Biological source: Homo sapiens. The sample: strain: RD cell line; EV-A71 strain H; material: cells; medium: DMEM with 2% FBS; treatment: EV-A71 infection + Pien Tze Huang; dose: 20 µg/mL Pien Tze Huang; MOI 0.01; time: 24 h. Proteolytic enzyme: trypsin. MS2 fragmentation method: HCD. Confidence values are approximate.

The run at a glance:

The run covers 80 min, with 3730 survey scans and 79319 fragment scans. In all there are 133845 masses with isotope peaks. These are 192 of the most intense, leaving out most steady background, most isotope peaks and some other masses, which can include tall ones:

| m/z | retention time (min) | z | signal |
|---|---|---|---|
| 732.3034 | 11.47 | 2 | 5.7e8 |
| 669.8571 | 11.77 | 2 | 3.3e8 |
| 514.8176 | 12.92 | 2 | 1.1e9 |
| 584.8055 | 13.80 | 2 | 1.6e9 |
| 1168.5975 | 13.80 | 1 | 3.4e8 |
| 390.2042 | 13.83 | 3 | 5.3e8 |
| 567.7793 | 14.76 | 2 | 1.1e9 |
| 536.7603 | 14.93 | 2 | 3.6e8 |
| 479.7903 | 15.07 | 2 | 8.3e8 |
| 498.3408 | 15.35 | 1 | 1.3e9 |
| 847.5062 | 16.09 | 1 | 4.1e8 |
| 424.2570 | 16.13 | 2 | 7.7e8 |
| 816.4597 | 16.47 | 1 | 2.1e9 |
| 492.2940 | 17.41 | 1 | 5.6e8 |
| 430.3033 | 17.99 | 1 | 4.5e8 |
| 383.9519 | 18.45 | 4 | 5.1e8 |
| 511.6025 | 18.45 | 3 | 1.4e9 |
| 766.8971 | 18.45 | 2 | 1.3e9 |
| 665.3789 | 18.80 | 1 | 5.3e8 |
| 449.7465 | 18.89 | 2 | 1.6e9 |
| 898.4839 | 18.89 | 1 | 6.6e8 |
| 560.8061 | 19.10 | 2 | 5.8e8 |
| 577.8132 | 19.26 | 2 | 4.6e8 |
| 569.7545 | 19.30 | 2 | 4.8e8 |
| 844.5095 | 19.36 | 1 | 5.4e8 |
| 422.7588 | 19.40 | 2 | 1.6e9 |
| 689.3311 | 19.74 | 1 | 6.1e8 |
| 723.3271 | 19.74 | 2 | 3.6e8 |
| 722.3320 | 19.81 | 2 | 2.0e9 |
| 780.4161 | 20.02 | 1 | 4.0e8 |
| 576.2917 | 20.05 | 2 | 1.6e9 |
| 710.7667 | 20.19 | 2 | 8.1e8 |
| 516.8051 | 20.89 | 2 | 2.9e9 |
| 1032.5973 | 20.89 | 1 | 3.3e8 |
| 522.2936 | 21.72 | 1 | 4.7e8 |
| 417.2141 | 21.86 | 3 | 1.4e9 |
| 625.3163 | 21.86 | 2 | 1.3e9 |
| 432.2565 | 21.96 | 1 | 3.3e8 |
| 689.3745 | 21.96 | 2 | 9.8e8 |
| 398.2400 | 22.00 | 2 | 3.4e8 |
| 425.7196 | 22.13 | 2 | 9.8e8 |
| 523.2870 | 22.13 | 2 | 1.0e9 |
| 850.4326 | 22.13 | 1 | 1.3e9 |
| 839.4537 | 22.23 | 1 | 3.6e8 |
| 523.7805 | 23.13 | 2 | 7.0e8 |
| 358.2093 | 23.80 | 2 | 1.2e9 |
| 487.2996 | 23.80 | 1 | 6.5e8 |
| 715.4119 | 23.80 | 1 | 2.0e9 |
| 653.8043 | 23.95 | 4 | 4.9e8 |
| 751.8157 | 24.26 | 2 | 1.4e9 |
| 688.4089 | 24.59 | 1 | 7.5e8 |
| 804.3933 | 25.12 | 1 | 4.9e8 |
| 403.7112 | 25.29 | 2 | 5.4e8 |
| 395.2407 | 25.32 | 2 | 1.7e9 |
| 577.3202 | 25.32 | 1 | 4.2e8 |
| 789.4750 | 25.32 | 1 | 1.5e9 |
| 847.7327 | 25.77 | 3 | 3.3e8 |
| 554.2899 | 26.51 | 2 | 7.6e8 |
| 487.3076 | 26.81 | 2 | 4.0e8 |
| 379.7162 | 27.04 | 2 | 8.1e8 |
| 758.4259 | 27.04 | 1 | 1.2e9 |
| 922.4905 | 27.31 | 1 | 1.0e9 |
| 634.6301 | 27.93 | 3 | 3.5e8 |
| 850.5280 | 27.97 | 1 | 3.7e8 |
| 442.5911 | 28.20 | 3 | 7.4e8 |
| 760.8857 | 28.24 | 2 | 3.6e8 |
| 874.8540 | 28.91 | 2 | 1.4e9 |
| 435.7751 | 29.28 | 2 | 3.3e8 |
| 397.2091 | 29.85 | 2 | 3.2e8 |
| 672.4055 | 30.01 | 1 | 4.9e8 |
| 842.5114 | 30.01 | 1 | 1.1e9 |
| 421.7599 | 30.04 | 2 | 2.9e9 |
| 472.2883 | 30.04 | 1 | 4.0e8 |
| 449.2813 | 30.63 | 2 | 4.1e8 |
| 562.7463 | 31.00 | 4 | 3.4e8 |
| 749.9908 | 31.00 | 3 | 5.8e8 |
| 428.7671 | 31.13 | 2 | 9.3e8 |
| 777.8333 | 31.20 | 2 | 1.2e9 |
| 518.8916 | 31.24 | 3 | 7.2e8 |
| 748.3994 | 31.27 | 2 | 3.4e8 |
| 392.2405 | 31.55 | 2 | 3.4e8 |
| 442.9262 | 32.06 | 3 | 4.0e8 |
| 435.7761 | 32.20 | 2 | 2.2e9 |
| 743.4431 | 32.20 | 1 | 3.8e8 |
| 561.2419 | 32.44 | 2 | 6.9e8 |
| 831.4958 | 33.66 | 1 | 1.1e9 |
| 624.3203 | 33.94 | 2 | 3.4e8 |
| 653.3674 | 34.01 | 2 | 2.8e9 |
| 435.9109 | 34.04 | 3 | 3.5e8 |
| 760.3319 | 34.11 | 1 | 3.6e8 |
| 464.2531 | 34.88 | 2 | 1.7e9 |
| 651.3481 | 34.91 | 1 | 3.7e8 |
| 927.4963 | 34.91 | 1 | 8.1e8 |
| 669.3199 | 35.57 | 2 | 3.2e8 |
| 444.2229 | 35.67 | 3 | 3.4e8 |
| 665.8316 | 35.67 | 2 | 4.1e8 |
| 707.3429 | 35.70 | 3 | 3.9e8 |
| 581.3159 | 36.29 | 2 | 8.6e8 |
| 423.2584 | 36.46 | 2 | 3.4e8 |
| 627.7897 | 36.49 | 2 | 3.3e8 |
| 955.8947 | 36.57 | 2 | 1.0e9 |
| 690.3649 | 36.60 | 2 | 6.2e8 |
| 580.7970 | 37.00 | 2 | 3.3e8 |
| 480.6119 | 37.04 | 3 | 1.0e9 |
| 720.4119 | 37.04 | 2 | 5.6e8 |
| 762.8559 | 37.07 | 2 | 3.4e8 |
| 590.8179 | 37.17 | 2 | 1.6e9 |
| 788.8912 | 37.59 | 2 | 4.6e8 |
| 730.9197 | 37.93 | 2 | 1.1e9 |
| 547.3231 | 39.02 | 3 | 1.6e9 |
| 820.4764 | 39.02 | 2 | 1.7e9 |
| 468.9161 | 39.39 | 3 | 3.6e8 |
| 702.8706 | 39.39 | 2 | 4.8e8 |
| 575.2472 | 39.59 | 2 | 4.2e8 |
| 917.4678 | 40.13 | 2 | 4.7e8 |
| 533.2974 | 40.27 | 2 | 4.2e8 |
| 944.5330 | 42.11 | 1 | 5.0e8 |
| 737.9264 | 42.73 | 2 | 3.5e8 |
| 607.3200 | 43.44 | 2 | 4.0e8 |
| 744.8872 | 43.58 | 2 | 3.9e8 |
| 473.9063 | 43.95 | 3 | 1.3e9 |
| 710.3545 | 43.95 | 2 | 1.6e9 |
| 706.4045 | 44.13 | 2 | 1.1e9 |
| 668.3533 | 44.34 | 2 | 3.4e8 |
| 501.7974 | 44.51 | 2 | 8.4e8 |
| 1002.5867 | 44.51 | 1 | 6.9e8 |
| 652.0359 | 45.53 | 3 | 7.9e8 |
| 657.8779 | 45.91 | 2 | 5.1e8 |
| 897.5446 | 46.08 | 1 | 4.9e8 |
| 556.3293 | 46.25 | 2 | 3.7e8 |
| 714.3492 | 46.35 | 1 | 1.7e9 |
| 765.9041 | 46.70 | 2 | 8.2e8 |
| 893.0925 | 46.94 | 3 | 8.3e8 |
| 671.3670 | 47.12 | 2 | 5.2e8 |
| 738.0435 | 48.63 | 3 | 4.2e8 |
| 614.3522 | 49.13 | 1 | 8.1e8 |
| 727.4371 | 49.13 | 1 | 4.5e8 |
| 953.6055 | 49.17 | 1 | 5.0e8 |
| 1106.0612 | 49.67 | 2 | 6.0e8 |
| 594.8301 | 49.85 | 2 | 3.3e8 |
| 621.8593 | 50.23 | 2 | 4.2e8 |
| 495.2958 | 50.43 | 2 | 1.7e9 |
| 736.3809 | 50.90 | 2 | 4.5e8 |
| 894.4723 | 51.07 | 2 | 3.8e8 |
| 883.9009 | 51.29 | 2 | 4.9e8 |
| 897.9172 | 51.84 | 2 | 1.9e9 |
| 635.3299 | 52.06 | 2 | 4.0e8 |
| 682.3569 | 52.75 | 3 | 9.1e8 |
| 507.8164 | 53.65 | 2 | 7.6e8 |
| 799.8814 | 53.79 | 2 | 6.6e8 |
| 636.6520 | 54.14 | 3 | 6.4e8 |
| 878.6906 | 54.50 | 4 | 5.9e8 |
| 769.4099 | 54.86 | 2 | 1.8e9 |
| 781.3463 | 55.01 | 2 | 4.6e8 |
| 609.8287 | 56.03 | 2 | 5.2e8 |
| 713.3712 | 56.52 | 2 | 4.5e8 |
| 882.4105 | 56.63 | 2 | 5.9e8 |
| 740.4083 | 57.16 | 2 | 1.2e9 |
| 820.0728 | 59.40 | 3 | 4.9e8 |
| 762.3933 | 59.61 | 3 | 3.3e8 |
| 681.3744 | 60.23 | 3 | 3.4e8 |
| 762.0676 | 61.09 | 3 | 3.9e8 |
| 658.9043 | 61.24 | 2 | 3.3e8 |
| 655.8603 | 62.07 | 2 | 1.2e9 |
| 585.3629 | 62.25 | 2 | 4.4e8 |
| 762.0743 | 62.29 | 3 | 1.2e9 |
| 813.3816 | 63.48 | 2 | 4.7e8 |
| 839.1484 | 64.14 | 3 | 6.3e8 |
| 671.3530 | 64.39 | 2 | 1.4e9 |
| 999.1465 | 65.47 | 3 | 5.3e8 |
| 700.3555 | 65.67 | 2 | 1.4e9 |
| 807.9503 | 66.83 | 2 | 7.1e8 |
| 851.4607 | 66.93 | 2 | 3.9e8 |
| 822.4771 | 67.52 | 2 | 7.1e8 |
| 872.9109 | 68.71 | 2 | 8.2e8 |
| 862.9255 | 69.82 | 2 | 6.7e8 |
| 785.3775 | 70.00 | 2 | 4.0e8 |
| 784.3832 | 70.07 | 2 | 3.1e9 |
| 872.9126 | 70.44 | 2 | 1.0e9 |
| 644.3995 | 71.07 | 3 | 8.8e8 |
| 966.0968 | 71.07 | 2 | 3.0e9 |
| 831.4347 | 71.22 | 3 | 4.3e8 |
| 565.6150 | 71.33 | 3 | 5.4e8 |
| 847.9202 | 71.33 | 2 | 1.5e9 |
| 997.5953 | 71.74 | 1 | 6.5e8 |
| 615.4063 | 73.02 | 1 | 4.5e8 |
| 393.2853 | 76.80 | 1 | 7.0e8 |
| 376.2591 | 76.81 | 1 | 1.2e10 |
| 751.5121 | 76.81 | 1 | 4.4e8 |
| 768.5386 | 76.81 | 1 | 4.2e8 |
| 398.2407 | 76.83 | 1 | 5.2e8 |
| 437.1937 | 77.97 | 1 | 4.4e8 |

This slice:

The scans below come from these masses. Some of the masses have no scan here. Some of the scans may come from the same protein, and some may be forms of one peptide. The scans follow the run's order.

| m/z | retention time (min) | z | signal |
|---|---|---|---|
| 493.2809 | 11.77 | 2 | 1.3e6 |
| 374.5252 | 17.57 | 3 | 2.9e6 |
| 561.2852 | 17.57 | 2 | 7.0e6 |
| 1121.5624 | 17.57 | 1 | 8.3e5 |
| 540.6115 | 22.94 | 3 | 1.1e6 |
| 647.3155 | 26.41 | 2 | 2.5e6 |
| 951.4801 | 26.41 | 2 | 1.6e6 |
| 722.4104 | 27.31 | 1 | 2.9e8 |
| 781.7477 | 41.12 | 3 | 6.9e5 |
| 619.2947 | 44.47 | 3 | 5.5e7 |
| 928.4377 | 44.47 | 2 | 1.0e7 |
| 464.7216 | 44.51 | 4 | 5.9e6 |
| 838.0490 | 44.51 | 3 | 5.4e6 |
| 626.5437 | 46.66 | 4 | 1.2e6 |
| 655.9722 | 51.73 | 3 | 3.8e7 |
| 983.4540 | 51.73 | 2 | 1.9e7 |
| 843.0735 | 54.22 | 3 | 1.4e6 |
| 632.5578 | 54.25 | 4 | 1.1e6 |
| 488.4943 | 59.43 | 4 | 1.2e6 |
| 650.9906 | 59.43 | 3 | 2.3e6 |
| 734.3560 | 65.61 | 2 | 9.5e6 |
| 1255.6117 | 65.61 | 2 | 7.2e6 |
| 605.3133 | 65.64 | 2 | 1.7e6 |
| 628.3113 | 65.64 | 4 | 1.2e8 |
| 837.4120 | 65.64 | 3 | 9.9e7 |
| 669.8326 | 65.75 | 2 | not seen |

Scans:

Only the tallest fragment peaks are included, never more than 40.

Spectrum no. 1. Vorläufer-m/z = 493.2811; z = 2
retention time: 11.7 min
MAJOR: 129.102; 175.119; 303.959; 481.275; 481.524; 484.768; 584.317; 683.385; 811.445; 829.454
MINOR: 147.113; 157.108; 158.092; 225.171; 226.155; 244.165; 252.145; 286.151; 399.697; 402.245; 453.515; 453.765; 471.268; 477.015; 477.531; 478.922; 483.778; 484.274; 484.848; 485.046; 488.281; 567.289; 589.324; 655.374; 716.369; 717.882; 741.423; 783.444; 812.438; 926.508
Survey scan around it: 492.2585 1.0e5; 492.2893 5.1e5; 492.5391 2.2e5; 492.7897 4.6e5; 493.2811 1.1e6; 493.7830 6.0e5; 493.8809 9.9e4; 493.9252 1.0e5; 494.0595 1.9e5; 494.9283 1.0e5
Interpretation: RLQGEVQR [99%]
Protein: Vesicle-associated membrane protein-associated protein B/C (VAPB, O95292)
Fragment annotation: y1-18 (157.108), y1-17 (158.092), y1 (175.119), y2-17 (286.151), y3 (402.245), parent-18^2 (484.274), parent-17^2 (484.768), b5-17 (567.289), b5 (584.317), b6 (683.385), y6 (716.369), a7 (783.444), b7 (811.445), y7 (829.454)

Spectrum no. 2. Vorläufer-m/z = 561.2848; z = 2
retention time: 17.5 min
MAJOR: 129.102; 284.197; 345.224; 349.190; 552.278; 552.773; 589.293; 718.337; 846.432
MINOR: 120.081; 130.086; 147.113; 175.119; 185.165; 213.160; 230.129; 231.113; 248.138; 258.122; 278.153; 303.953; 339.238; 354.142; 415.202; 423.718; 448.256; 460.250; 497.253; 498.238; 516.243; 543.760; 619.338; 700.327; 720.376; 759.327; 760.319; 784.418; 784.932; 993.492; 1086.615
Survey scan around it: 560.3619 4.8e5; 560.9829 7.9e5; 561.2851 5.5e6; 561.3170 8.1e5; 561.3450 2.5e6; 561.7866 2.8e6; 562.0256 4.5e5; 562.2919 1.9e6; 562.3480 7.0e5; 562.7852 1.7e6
Interpretation: QFKEEDGLR [99%]
Protein: Vesicle-associated membrane protein-associated protein B/C (VAPB, O95292)
Fragment annotation: imm(F) (120.081), y1 (175.119), a2 (248.138), b2-18 (258.122), y3 (345.224), y7-17^2 (415.202), y7^2 (423.718), y4 (460.250), y8^2 (497.253), b4-17 (516.243), parent-18^2 (552.278), parent-17^2 (552.773), y5 (589.293), y6-18 (700.327), y6 (718.337), b6-18 (759.327), b6-17 (760.319), y7 (846.432), y8 (993.492)

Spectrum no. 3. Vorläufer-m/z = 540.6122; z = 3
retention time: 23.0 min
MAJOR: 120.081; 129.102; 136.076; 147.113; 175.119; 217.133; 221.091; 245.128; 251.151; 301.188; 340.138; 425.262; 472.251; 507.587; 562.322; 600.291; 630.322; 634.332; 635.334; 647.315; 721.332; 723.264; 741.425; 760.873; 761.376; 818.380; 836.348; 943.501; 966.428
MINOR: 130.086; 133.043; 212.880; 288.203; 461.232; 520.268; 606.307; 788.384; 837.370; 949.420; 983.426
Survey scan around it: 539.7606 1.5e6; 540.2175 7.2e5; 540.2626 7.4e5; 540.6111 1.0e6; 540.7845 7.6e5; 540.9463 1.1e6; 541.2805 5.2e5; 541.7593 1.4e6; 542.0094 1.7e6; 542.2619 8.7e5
Interpretation: VGGIKEDTEEHHLR [99%]
Protein: Heterogeneous nuclear ribonucleoprotein A1 (HNRNPA1, P09651) (or a close relative)
Fragment annotation: a2 (129.102), y1 (175.119), y2 (288.203), y3 (425.262), y7^2 (461.232), y13^3 (507.587), y4 (562.322), y10^2 (647.315), y13^2 (760.873), y13^2+i (761.376)

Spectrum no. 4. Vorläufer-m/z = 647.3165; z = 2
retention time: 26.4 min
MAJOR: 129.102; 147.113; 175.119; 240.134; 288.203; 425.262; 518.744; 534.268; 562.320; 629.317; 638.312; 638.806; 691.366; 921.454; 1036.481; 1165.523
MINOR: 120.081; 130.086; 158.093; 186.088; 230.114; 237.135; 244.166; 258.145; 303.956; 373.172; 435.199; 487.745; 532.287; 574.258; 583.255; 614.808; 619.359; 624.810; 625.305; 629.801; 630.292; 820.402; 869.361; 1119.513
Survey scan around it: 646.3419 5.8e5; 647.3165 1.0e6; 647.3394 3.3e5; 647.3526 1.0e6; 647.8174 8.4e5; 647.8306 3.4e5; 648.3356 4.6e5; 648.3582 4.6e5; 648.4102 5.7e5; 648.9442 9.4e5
Compared with scan 3, this peptide measures about 326.20 Da lighter. Recurring here: that scan's y1, y2, y3 and y4.
Interpretation: KEDTEEHHLR [99%]
Protein: Heterogeneous nuclear ribonucleoprotein A1 (HNRNPA1, P09651) (or a close relative)
Fragment annotation: y1-17 (158.093), y1 (175.119), b2-18 (240.134), b2 (258.145), y2 (288.203), b3 (373.172), y3 (425.262), y8^2 (518.744), y4 (562.320), y9-18^2 (574.258), parent-18^2 (638.312), parent-17^2 (638.806), y5 (691.366), y6 (820.402), b7 (869.361), y7 (921.454), y8 (1036.481), b9 (1119.513), y9 (1165.523)

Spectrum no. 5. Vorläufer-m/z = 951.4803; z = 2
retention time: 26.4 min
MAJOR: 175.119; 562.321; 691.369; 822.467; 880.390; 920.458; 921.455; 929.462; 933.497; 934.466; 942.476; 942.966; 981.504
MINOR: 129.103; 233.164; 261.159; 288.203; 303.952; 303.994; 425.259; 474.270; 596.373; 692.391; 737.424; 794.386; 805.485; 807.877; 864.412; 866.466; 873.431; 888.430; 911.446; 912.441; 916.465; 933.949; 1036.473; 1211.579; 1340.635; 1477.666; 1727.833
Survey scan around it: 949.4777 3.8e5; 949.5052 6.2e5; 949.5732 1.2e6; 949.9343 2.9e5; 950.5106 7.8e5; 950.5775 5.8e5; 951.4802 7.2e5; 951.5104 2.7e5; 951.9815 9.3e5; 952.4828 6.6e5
Interpretation: IFVGGIKEDTEEHHLR with a sodium ion in place of a proton (+21.982 Da) (unlocalised) [45%]; else LFVGGIKEDTEEHHLR with a sodium ion in place of a proton (+21.982 Da) (unlocalised) [45%]
Protein: Heterogeneous nuclear ribonucleoprotein A1 (HNRNPA1, P09651) (or a close relative)
Fragment annotation (best match): y1 (175.119), a2 (233.164), b2 (261.159), y2 (288.203), y3 (425.259), b5 (474.270), y4 (562.321), y5 (691.369), b14^2 (807.877), b15^2 (864.412), b8 (866.466), y7 (921.455), parent-18^2 (942.476), parent-17^2 (942.966), b9 (981.504), y8 (1036.473), b11 (1211.579), b12 (1340.635), b13 (1477.666), b15 (1727.833)

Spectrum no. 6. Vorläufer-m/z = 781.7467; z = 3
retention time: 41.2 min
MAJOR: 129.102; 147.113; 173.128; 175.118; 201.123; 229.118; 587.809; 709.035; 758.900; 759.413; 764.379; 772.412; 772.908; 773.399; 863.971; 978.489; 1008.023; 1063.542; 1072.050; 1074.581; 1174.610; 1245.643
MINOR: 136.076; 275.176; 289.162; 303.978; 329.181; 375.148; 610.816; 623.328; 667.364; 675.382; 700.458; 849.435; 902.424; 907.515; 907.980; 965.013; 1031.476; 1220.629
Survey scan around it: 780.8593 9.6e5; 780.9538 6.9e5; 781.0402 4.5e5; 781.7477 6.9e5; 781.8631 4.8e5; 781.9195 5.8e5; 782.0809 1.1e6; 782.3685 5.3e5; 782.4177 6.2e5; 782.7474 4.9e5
Interpretation: TVQSNSPISALAPTGKEEGLSTR [90%]
Protein: Vesicle-associated membrane protein-associated protein B/C (VAPB, O95292)
Fragment annotation: a2 (173.128), y1 (175.118), b2 (201.123), b3 (329.181), y11^2 (587.809), y12^2 (623.328), y15^2 (758.900), y17^2 (863.971), y20^2 (1008.023), y21-17^2 (1063.542), y21^2 (1072.050), y11 (1174.610), y12 (1245.643)

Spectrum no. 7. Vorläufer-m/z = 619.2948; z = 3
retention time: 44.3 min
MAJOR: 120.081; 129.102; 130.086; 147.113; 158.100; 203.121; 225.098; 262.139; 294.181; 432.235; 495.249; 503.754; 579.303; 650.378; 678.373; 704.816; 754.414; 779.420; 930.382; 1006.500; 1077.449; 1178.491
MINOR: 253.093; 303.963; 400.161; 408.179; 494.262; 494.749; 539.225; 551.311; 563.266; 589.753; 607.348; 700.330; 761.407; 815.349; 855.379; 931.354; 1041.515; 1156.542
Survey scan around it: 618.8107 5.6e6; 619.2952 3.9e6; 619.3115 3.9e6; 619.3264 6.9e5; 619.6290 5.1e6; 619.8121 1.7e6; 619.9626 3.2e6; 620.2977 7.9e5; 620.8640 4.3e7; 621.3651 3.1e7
Interpretation: RGFAFVTFDDHDSVDK [99%]
Protein: Heterogeneous nuclear ribonucleoprotein A1 (HNRNPA1, P09651) (or a close relative)
Fragment annotation: imm(F) (120.081), y1-18 (129.102), y1-17 (130.086), y1 (147.113), int DH-28 (225.098), int DH (253.093), y2 (262.139), y7^2 (408.179), b4 (432.235), y9^2 (539.225), a5 (551.311), y5 (563.266), b5 (579.303), y10^2 (589.753), a6 (650.378), b6 (678.373), y6 (700.330), b12^2 (704.816), b7-18 (761.407), b7 (779.420), y7 (815.349), b15^2 (855.379), y8 (930.382), b9 (1041.515), y9 (1077.449), b10 (1156.542), y10 (1178.491)

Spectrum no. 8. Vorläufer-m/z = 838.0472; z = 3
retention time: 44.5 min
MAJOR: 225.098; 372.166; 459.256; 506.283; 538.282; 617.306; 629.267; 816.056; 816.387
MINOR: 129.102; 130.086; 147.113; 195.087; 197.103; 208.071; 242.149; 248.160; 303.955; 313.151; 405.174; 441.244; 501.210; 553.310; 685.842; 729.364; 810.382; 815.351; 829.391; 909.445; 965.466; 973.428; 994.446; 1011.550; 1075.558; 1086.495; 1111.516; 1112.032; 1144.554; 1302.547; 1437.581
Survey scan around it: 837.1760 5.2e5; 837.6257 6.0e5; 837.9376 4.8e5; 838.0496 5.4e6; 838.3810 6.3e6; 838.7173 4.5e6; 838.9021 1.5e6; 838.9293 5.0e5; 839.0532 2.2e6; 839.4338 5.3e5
Interpretation: SHFEQWGTLTDC(+47.98)VVMRDPNTK [75%]; else another sequence or form [25%]
Protein: Heterogeneous nuclear ribonucleoprotein A1 (HNRNPA1, P09651) (or a close relative), if the peptide is right
Fragment annotation: y1-18 (129.102), y1-17 (130.086), y1 (147.113), a2 (197.103), b2 (225.098), y2 (248.160), int PNT (313.151), b3 (372.166), int FEQ (405.174), y4-18 (441.244), y4 (459.256), b4 (501.210), b5 (629.267), b6 (815.351), b9 (1086.495)

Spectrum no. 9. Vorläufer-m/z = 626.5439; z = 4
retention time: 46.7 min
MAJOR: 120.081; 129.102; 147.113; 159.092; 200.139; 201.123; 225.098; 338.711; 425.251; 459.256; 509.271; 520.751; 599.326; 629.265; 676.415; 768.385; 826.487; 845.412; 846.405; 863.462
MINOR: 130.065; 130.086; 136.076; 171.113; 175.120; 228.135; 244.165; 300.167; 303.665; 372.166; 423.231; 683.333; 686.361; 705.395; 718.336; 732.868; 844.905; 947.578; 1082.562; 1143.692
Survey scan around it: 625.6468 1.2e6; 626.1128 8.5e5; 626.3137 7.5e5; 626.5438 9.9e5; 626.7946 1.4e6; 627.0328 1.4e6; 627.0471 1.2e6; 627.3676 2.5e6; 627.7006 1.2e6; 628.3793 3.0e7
Interpretation: SHFEQWGT(-18.01)LTDC(+57.02)VVMRDPNTK [35%]; else another sequence or form [65%]
Protein: Heterogeneous nuclear ribonucleoprotein A1 (HNRNPA1, P09651) (or a close relative), if the peptide is right
Fragment annotation: imm(F) (120.081), y1-18 (129.102), y1-17 (130.086), y1 (147.113), imm(W) (159.092), b2 (225.098), b3 (372.166), y4 (459.256), b5 (629.265), y12^2 (718.336), y15^2 (844.905), y15^2+i (845.412)

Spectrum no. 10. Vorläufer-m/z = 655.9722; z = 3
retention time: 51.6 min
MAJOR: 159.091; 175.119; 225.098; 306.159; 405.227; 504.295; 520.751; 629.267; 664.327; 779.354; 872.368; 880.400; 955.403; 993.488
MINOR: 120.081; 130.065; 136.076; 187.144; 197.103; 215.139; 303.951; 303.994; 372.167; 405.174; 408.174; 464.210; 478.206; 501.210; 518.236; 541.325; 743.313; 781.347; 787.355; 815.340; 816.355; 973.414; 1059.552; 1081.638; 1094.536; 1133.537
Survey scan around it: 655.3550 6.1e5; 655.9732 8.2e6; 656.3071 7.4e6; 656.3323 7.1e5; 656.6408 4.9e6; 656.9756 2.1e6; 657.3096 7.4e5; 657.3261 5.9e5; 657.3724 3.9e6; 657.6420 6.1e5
Interpretation: SHFEQWGTLTDC(+57.02)VVMR [99%]
Protein: Heterogeneous nuclear ribonucleoprotein A1 (HNRNPA1, P09651) (or a close relative)
Fragment annotation: imm(F) (120.081), imm(W) (159.091), y1 (175.119), int TL-28 (187.144), a2 (197.103), int TL (215.139), b2 (225.098), y2 (306.159), b3 (372.167), int FEQ (405.174), y3 (405.227), b6^2 (408.174), b8-18^2 (478.206), b4 (501.210), y4 (504.295), b5 (629.267), y5 (664.327), y6 (779.354), b13^2 (781.347), a6 (787.355), b6 (815.340), b7 (872.368), y7 (880.400), b8-18 (955.403), b8 (973.414), y8 (993.488), y9 (1094.536), y10-18 (1133.537)

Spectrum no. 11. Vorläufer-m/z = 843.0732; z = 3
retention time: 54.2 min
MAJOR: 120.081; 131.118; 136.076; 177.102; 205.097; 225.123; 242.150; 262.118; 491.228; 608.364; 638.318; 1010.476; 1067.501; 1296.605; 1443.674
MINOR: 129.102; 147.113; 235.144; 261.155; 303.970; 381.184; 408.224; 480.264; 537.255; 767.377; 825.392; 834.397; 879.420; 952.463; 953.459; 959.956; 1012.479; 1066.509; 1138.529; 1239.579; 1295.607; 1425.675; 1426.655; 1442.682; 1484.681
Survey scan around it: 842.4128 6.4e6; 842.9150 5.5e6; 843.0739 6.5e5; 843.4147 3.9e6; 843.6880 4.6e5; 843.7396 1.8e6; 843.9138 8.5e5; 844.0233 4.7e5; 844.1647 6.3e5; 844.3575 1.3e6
Interpretation: GFGFVTYATVEEVDAAM(+15.99)N(+0.98)ARPHK [85%]; else another sequence or form [15%]
Protein: Heterogeneous nuclear ribonucleoprotein A1 (HNRNPA1, P09651) (or a close relative)
Fragment annotation: imm(F) (120.081), y1-18 (129.102), imm(Y) (136.076), y1 (147.113), a2 (177.102), b2 (205.097), b3 (262.118), y5 (608.364), b8-18 (825.392), y17^2 (959.956), y18^2 (1010.476), y13 (1484.681)

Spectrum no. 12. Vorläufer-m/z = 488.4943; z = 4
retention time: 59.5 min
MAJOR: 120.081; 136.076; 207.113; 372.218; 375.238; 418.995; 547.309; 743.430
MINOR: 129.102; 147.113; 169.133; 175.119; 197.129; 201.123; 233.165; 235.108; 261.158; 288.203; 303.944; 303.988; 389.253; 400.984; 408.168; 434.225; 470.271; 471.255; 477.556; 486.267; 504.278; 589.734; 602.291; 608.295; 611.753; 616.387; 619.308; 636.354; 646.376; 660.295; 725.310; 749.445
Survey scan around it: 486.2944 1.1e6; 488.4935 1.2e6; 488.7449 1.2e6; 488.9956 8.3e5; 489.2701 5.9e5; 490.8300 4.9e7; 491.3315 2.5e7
Interpretation: KLFIGGLSFETTDESLR with a calcium ion in place of two protons (+37.947 Da) (unlocalised) [90%]
Protein: Heterogeneous nuclear ribonucleoprotein A1 (HNRNPA1, P09651) (or a close relative)
Fragment annotation: imm(F) (120.081), y1 (175.119), y2 (288.203), y3 (375.238), b3 (389.253), y4-18 (486.267), y4 (504.278), y10^2 (611.753), b6 (616.387), y5 (619.308), y13^2 (725.310)

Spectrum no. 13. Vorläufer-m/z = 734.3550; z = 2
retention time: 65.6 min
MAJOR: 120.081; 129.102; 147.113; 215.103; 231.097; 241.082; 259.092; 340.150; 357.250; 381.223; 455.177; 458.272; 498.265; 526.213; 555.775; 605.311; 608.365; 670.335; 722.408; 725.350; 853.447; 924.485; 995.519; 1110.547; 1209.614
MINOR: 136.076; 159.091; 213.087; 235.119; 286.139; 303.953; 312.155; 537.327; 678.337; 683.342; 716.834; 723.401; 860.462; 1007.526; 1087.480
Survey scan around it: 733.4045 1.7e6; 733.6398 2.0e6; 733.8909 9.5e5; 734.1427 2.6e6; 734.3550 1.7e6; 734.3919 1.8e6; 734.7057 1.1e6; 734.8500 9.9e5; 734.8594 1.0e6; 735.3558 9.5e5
Interpretation: EEVDAAMNARPHK [99%]
Protein: Heterogeneous nuclear ribonucleoprotein A1 (HNRNPA1, P09651) (or a close relative)
Fragment annotation: y1-18 (129.102), y1 (147.113), int VD (215.103), a2 (231.097), int PH (235.119), b2-18 (241.082), b2 (259.092), int VDA (286.139), b3-18 (340.150), y3 (381.223), b4-18 (455.177), y9^2 (498.265), b5-18 (526.213), y4 (537.327), y10^2 (555.775), y11^2 (605.311), y5 (608.365), y6 (722.408), parent-18^2 (725.350), y7 (853.447), y8 (924.485), y9 (995.519), b10 (1087.480), y10 (1110.547), y11 (1209.614)

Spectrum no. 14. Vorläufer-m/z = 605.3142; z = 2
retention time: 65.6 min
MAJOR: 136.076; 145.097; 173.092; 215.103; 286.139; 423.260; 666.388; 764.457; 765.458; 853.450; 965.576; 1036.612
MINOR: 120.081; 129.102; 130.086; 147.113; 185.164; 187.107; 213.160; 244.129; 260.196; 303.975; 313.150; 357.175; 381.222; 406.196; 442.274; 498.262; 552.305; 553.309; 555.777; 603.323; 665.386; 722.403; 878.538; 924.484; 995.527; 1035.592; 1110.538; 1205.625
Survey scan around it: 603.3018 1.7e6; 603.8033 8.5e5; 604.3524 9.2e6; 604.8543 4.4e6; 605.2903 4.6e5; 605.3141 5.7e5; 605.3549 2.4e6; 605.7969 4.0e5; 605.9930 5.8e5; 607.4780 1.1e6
Relative to scan 13, this peptide measures about 258.08 Da lighter. The two peak together, so the shorter may have broken off the longer in the ion source. Recurring here: scan 13's y3, y6, y7, y8, y9, y9^2, y10 and y10^2.
Interpretation: VDAAMNARPHK [99%]
Protein: Heterogeneous nuclear ribonucleoprotein A1 (HNRNPA1, P09651) (or a close relative)
Fragment annotation: y1-18 (129.102), y1-17 (130.086), y1 (147.113), a2 (187.107), b2 (215.103), b3 (286.139), b4 (357.175), y3 (381.222), b8-18^2 (406.196), y9^2 (498.262), y10^2 (555.777), y6 (722.403), y7 (853.450), y8 (924.484), y9 (995.527), y10 (1110.538)

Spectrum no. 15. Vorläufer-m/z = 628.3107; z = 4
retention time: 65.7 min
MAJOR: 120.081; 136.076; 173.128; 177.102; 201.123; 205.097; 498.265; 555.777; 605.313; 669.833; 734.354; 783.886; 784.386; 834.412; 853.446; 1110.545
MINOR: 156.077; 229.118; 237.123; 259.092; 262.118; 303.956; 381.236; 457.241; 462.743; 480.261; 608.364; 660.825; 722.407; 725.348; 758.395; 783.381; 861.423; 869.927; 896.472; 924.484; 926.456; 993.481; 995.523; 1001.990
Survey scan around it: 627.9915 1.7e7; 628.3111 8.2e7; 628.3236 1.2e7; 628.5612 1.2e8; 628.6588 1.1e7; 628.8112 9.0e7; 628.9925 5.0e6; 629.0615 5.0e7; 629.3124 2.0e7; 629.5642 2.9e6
Relative to scan 13, the neutral mass is about 1042.52 Da heavier. The two peak together, so the shorter may have broken off the longer in the ion source. The peaks in common include scan 13's y6, y7, y8, y9, y9^2, y10, y10^2 and y11^2.
Interpretation: GFGFVTYATVEEVDAAMNARPHK [99%]
Protein: Heterogeneous nuclear ribonucleoprotein A1 (HNRNPA1, P09651) (or a close relative)
Fragment annotation: imm(F) (120.081), imm(Y) (136.076), int VT-28 (173.128), a2 (177.102), int VT (201.123), b2 (205.097), int VE (229.118), int EE (259.092), b3 (262.118), y8^2 (462.743), y9^2 (498.265), y10^2 (555.777), y11^2 (605.313), y5 (608.364), y12-18^2 (660.825), y12^2 (669.833), y6 (722.407), y13-18^2 (725.348), y13^2 (734.354), y14^2 (783.886), y14^2+i (784.386), y15^2 (834.412), y7 (853.446), y16-17^2 (861.423), y16^2 (869.927), y8 (924.484), y18-17^2 (993.481), y9 (995.523), y18^2 (1001.990), y10 (1110.545)

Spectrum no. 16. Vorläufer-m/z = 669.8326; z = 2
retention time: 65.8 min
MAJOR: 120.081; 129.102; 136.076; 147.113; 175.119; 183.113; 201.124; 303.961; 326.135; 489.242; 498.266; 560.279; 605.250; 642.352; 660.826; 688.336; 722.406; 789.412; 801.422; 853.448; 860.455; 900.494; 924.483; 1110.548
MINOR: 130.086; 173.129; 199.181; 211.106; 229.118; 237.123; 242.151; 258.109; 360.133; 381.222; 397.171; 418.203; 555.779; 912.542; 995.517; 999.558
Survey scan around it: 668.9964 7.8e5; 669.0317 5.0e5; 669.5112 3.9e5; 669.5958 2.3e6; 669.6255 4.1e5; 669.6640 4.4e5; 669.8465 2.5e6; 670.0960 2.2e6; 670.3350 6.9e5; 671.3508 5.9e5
Compared with scan 14, this peptide measures about 129.04 Da heavier. The peaks in common include scan 14's y3, y6, y7, y8, y9, y9^2, y10 and y10^2.
Interpretation: EVDAAMNARPHK [99%]
Protein: Heterogeneous nuclear ribonucleoprotein A1 (HNRNPA1, P09651) (or a close relative)
Fragment annotation: y1-18 (129.102), y1-17 (130.086), y1 (147.113), a2 (201.124), b2-18 (211.106), b2 (229.118), int DAA (258.109), b3-18 (326.135), y3 (381.222), b4-18 (397.171), y9^2 (498.266), y10^2 (555.779), parent-18^2 (660.826), y6 (722.406), y7 (853.448), y8 (924.483), y9 (995.517), y10 (1110.548)

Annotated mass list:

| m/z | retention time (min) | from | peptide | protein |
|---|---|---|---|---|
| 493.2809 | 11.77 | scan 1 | RLQGEVQR | VAPB |
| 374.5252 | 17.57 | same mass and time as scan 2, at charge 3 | QFKEEDGLR | VAPB |
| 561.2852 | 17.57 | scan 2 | QFKEEDGLR | VAPB |
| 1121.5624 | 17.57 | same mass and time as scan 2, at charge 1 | QFKEEDGLR | VAPB |
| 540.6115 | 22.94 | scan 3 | VGGIKEDTEEHHLR | HNRNPA1 (or a close relative) |
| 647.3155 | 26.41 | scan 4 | KEDTEEHHLR | HNRNPA1 (or a close relative) |
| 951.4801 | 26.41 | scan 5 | IFVGGIKEDTEEHHLR with a sodium ion in place of a proton (+21.982 Da); the site is not settled (I or L uncertain) | HNRNPA1 (or a close relative) |
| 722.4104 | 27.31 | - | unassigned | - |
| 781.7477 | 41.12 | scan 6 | TVQSNSPISALAPTGKEEGLSTR | VAPB |
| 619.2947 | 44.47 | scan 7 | RGFAFVTFDDHDSVDK | HNRNPA1 (or a close relative) |
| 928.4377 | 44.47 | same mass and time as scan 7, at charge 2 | RGFAFVTFDDHDSVDK | HNRNPA1 (or a close relative) |
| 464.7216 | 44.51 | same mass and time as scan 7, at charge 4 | RGFAFVTFDDHDSVDK | HNRNPA1 (or a close relative) |
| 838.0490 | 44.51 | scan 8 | SHFEQWGTLTDC(+47.98)VVMRDPNTK (uncertain) | HNRNPA1 (or a close relative), if the peptide is right |
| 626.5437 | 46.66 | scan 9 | SHFEQWGT(-18.01)LTDC(+57.02)VVMRDPNTK (only a guess) | HNRNPA1 (or a close relative), if the peptide is right |
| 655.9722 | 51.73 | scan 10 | SHFEQWGTLTDC(+57.02)VVMR | HNRNPA1 (or a close relative) |
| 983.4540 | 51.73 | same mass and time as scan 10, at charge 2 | SHFEQWGTLTDC(+57.02)VVMR | HNRNPA1 (or a close relative) |
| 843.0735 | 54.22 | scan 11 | GFGFVTYATVEEVDAAM(+15.99)N(+0.98)ARPHK | HNRNPA1 (or a close relative) |
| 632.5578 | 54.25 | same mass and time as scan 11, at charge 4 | GFGFVTYATVEEVDAAM(+15.99)N(+0.98)ARPHK | HNRNPA1 (or a close relative) |
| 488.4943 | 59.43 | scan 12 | KLFIGGLSFETTDESLR + a calcium ion in place of two protons (+37.947 Da) (site open) | HNRNPA1 (or a close relative) |
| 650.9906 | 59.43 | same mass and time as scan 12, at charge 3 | KLFIGGLSFETTDESLR with a calcium ion in place of two protons (+37.947 Da); the site is not settled | HNRNPA1 (or a close relative) |
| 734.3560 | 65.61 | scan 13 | EEVDAAMNARPHK | HNRNPA1 (or a close relative) |
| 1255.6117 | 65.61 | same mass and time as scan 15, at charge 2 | GFGFVTYATVEEVDAAMNARPHK | HNRNPA1 (or a close relative) |
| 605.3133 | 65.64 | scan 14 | VDAAMNARPHK | HNRNPA1 (or a close relative) |
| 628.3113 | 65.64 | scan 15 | GFGFVTYATVEEVDAAMNARPHK | HNRNPA1 (or a close relative) |
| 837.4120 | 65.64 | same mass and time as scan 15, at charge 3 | GFGFVTYATVEEVDAAMNARPHK | HNRNPA1 (or a close relative) |
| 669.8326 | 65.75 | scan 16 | EVDAAMNARPHK | HNRNPA1 (or a close relative) |

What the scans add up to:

- Scans 1, 2 and 6: 3 peptides of Vesicle-associated membrane protein-associated protein B/C (VAPB, O95292). These scans cover residues 175-182, 189-197 and 201-223 of its 243 residues.
- Scans 3, 4, 5, 7, 10, 11, 12, 13, 14, 15 and 16: 10 peptides of Heterogeneous nuclear ribonucleoprotein A1 (HNRNPA1, P09651). These scans cover residues 15-47, 56-78, 107-122 and 146-161 of its 372 residues. Each could also come from a close relative. Scans 8 and 9 may belong here too.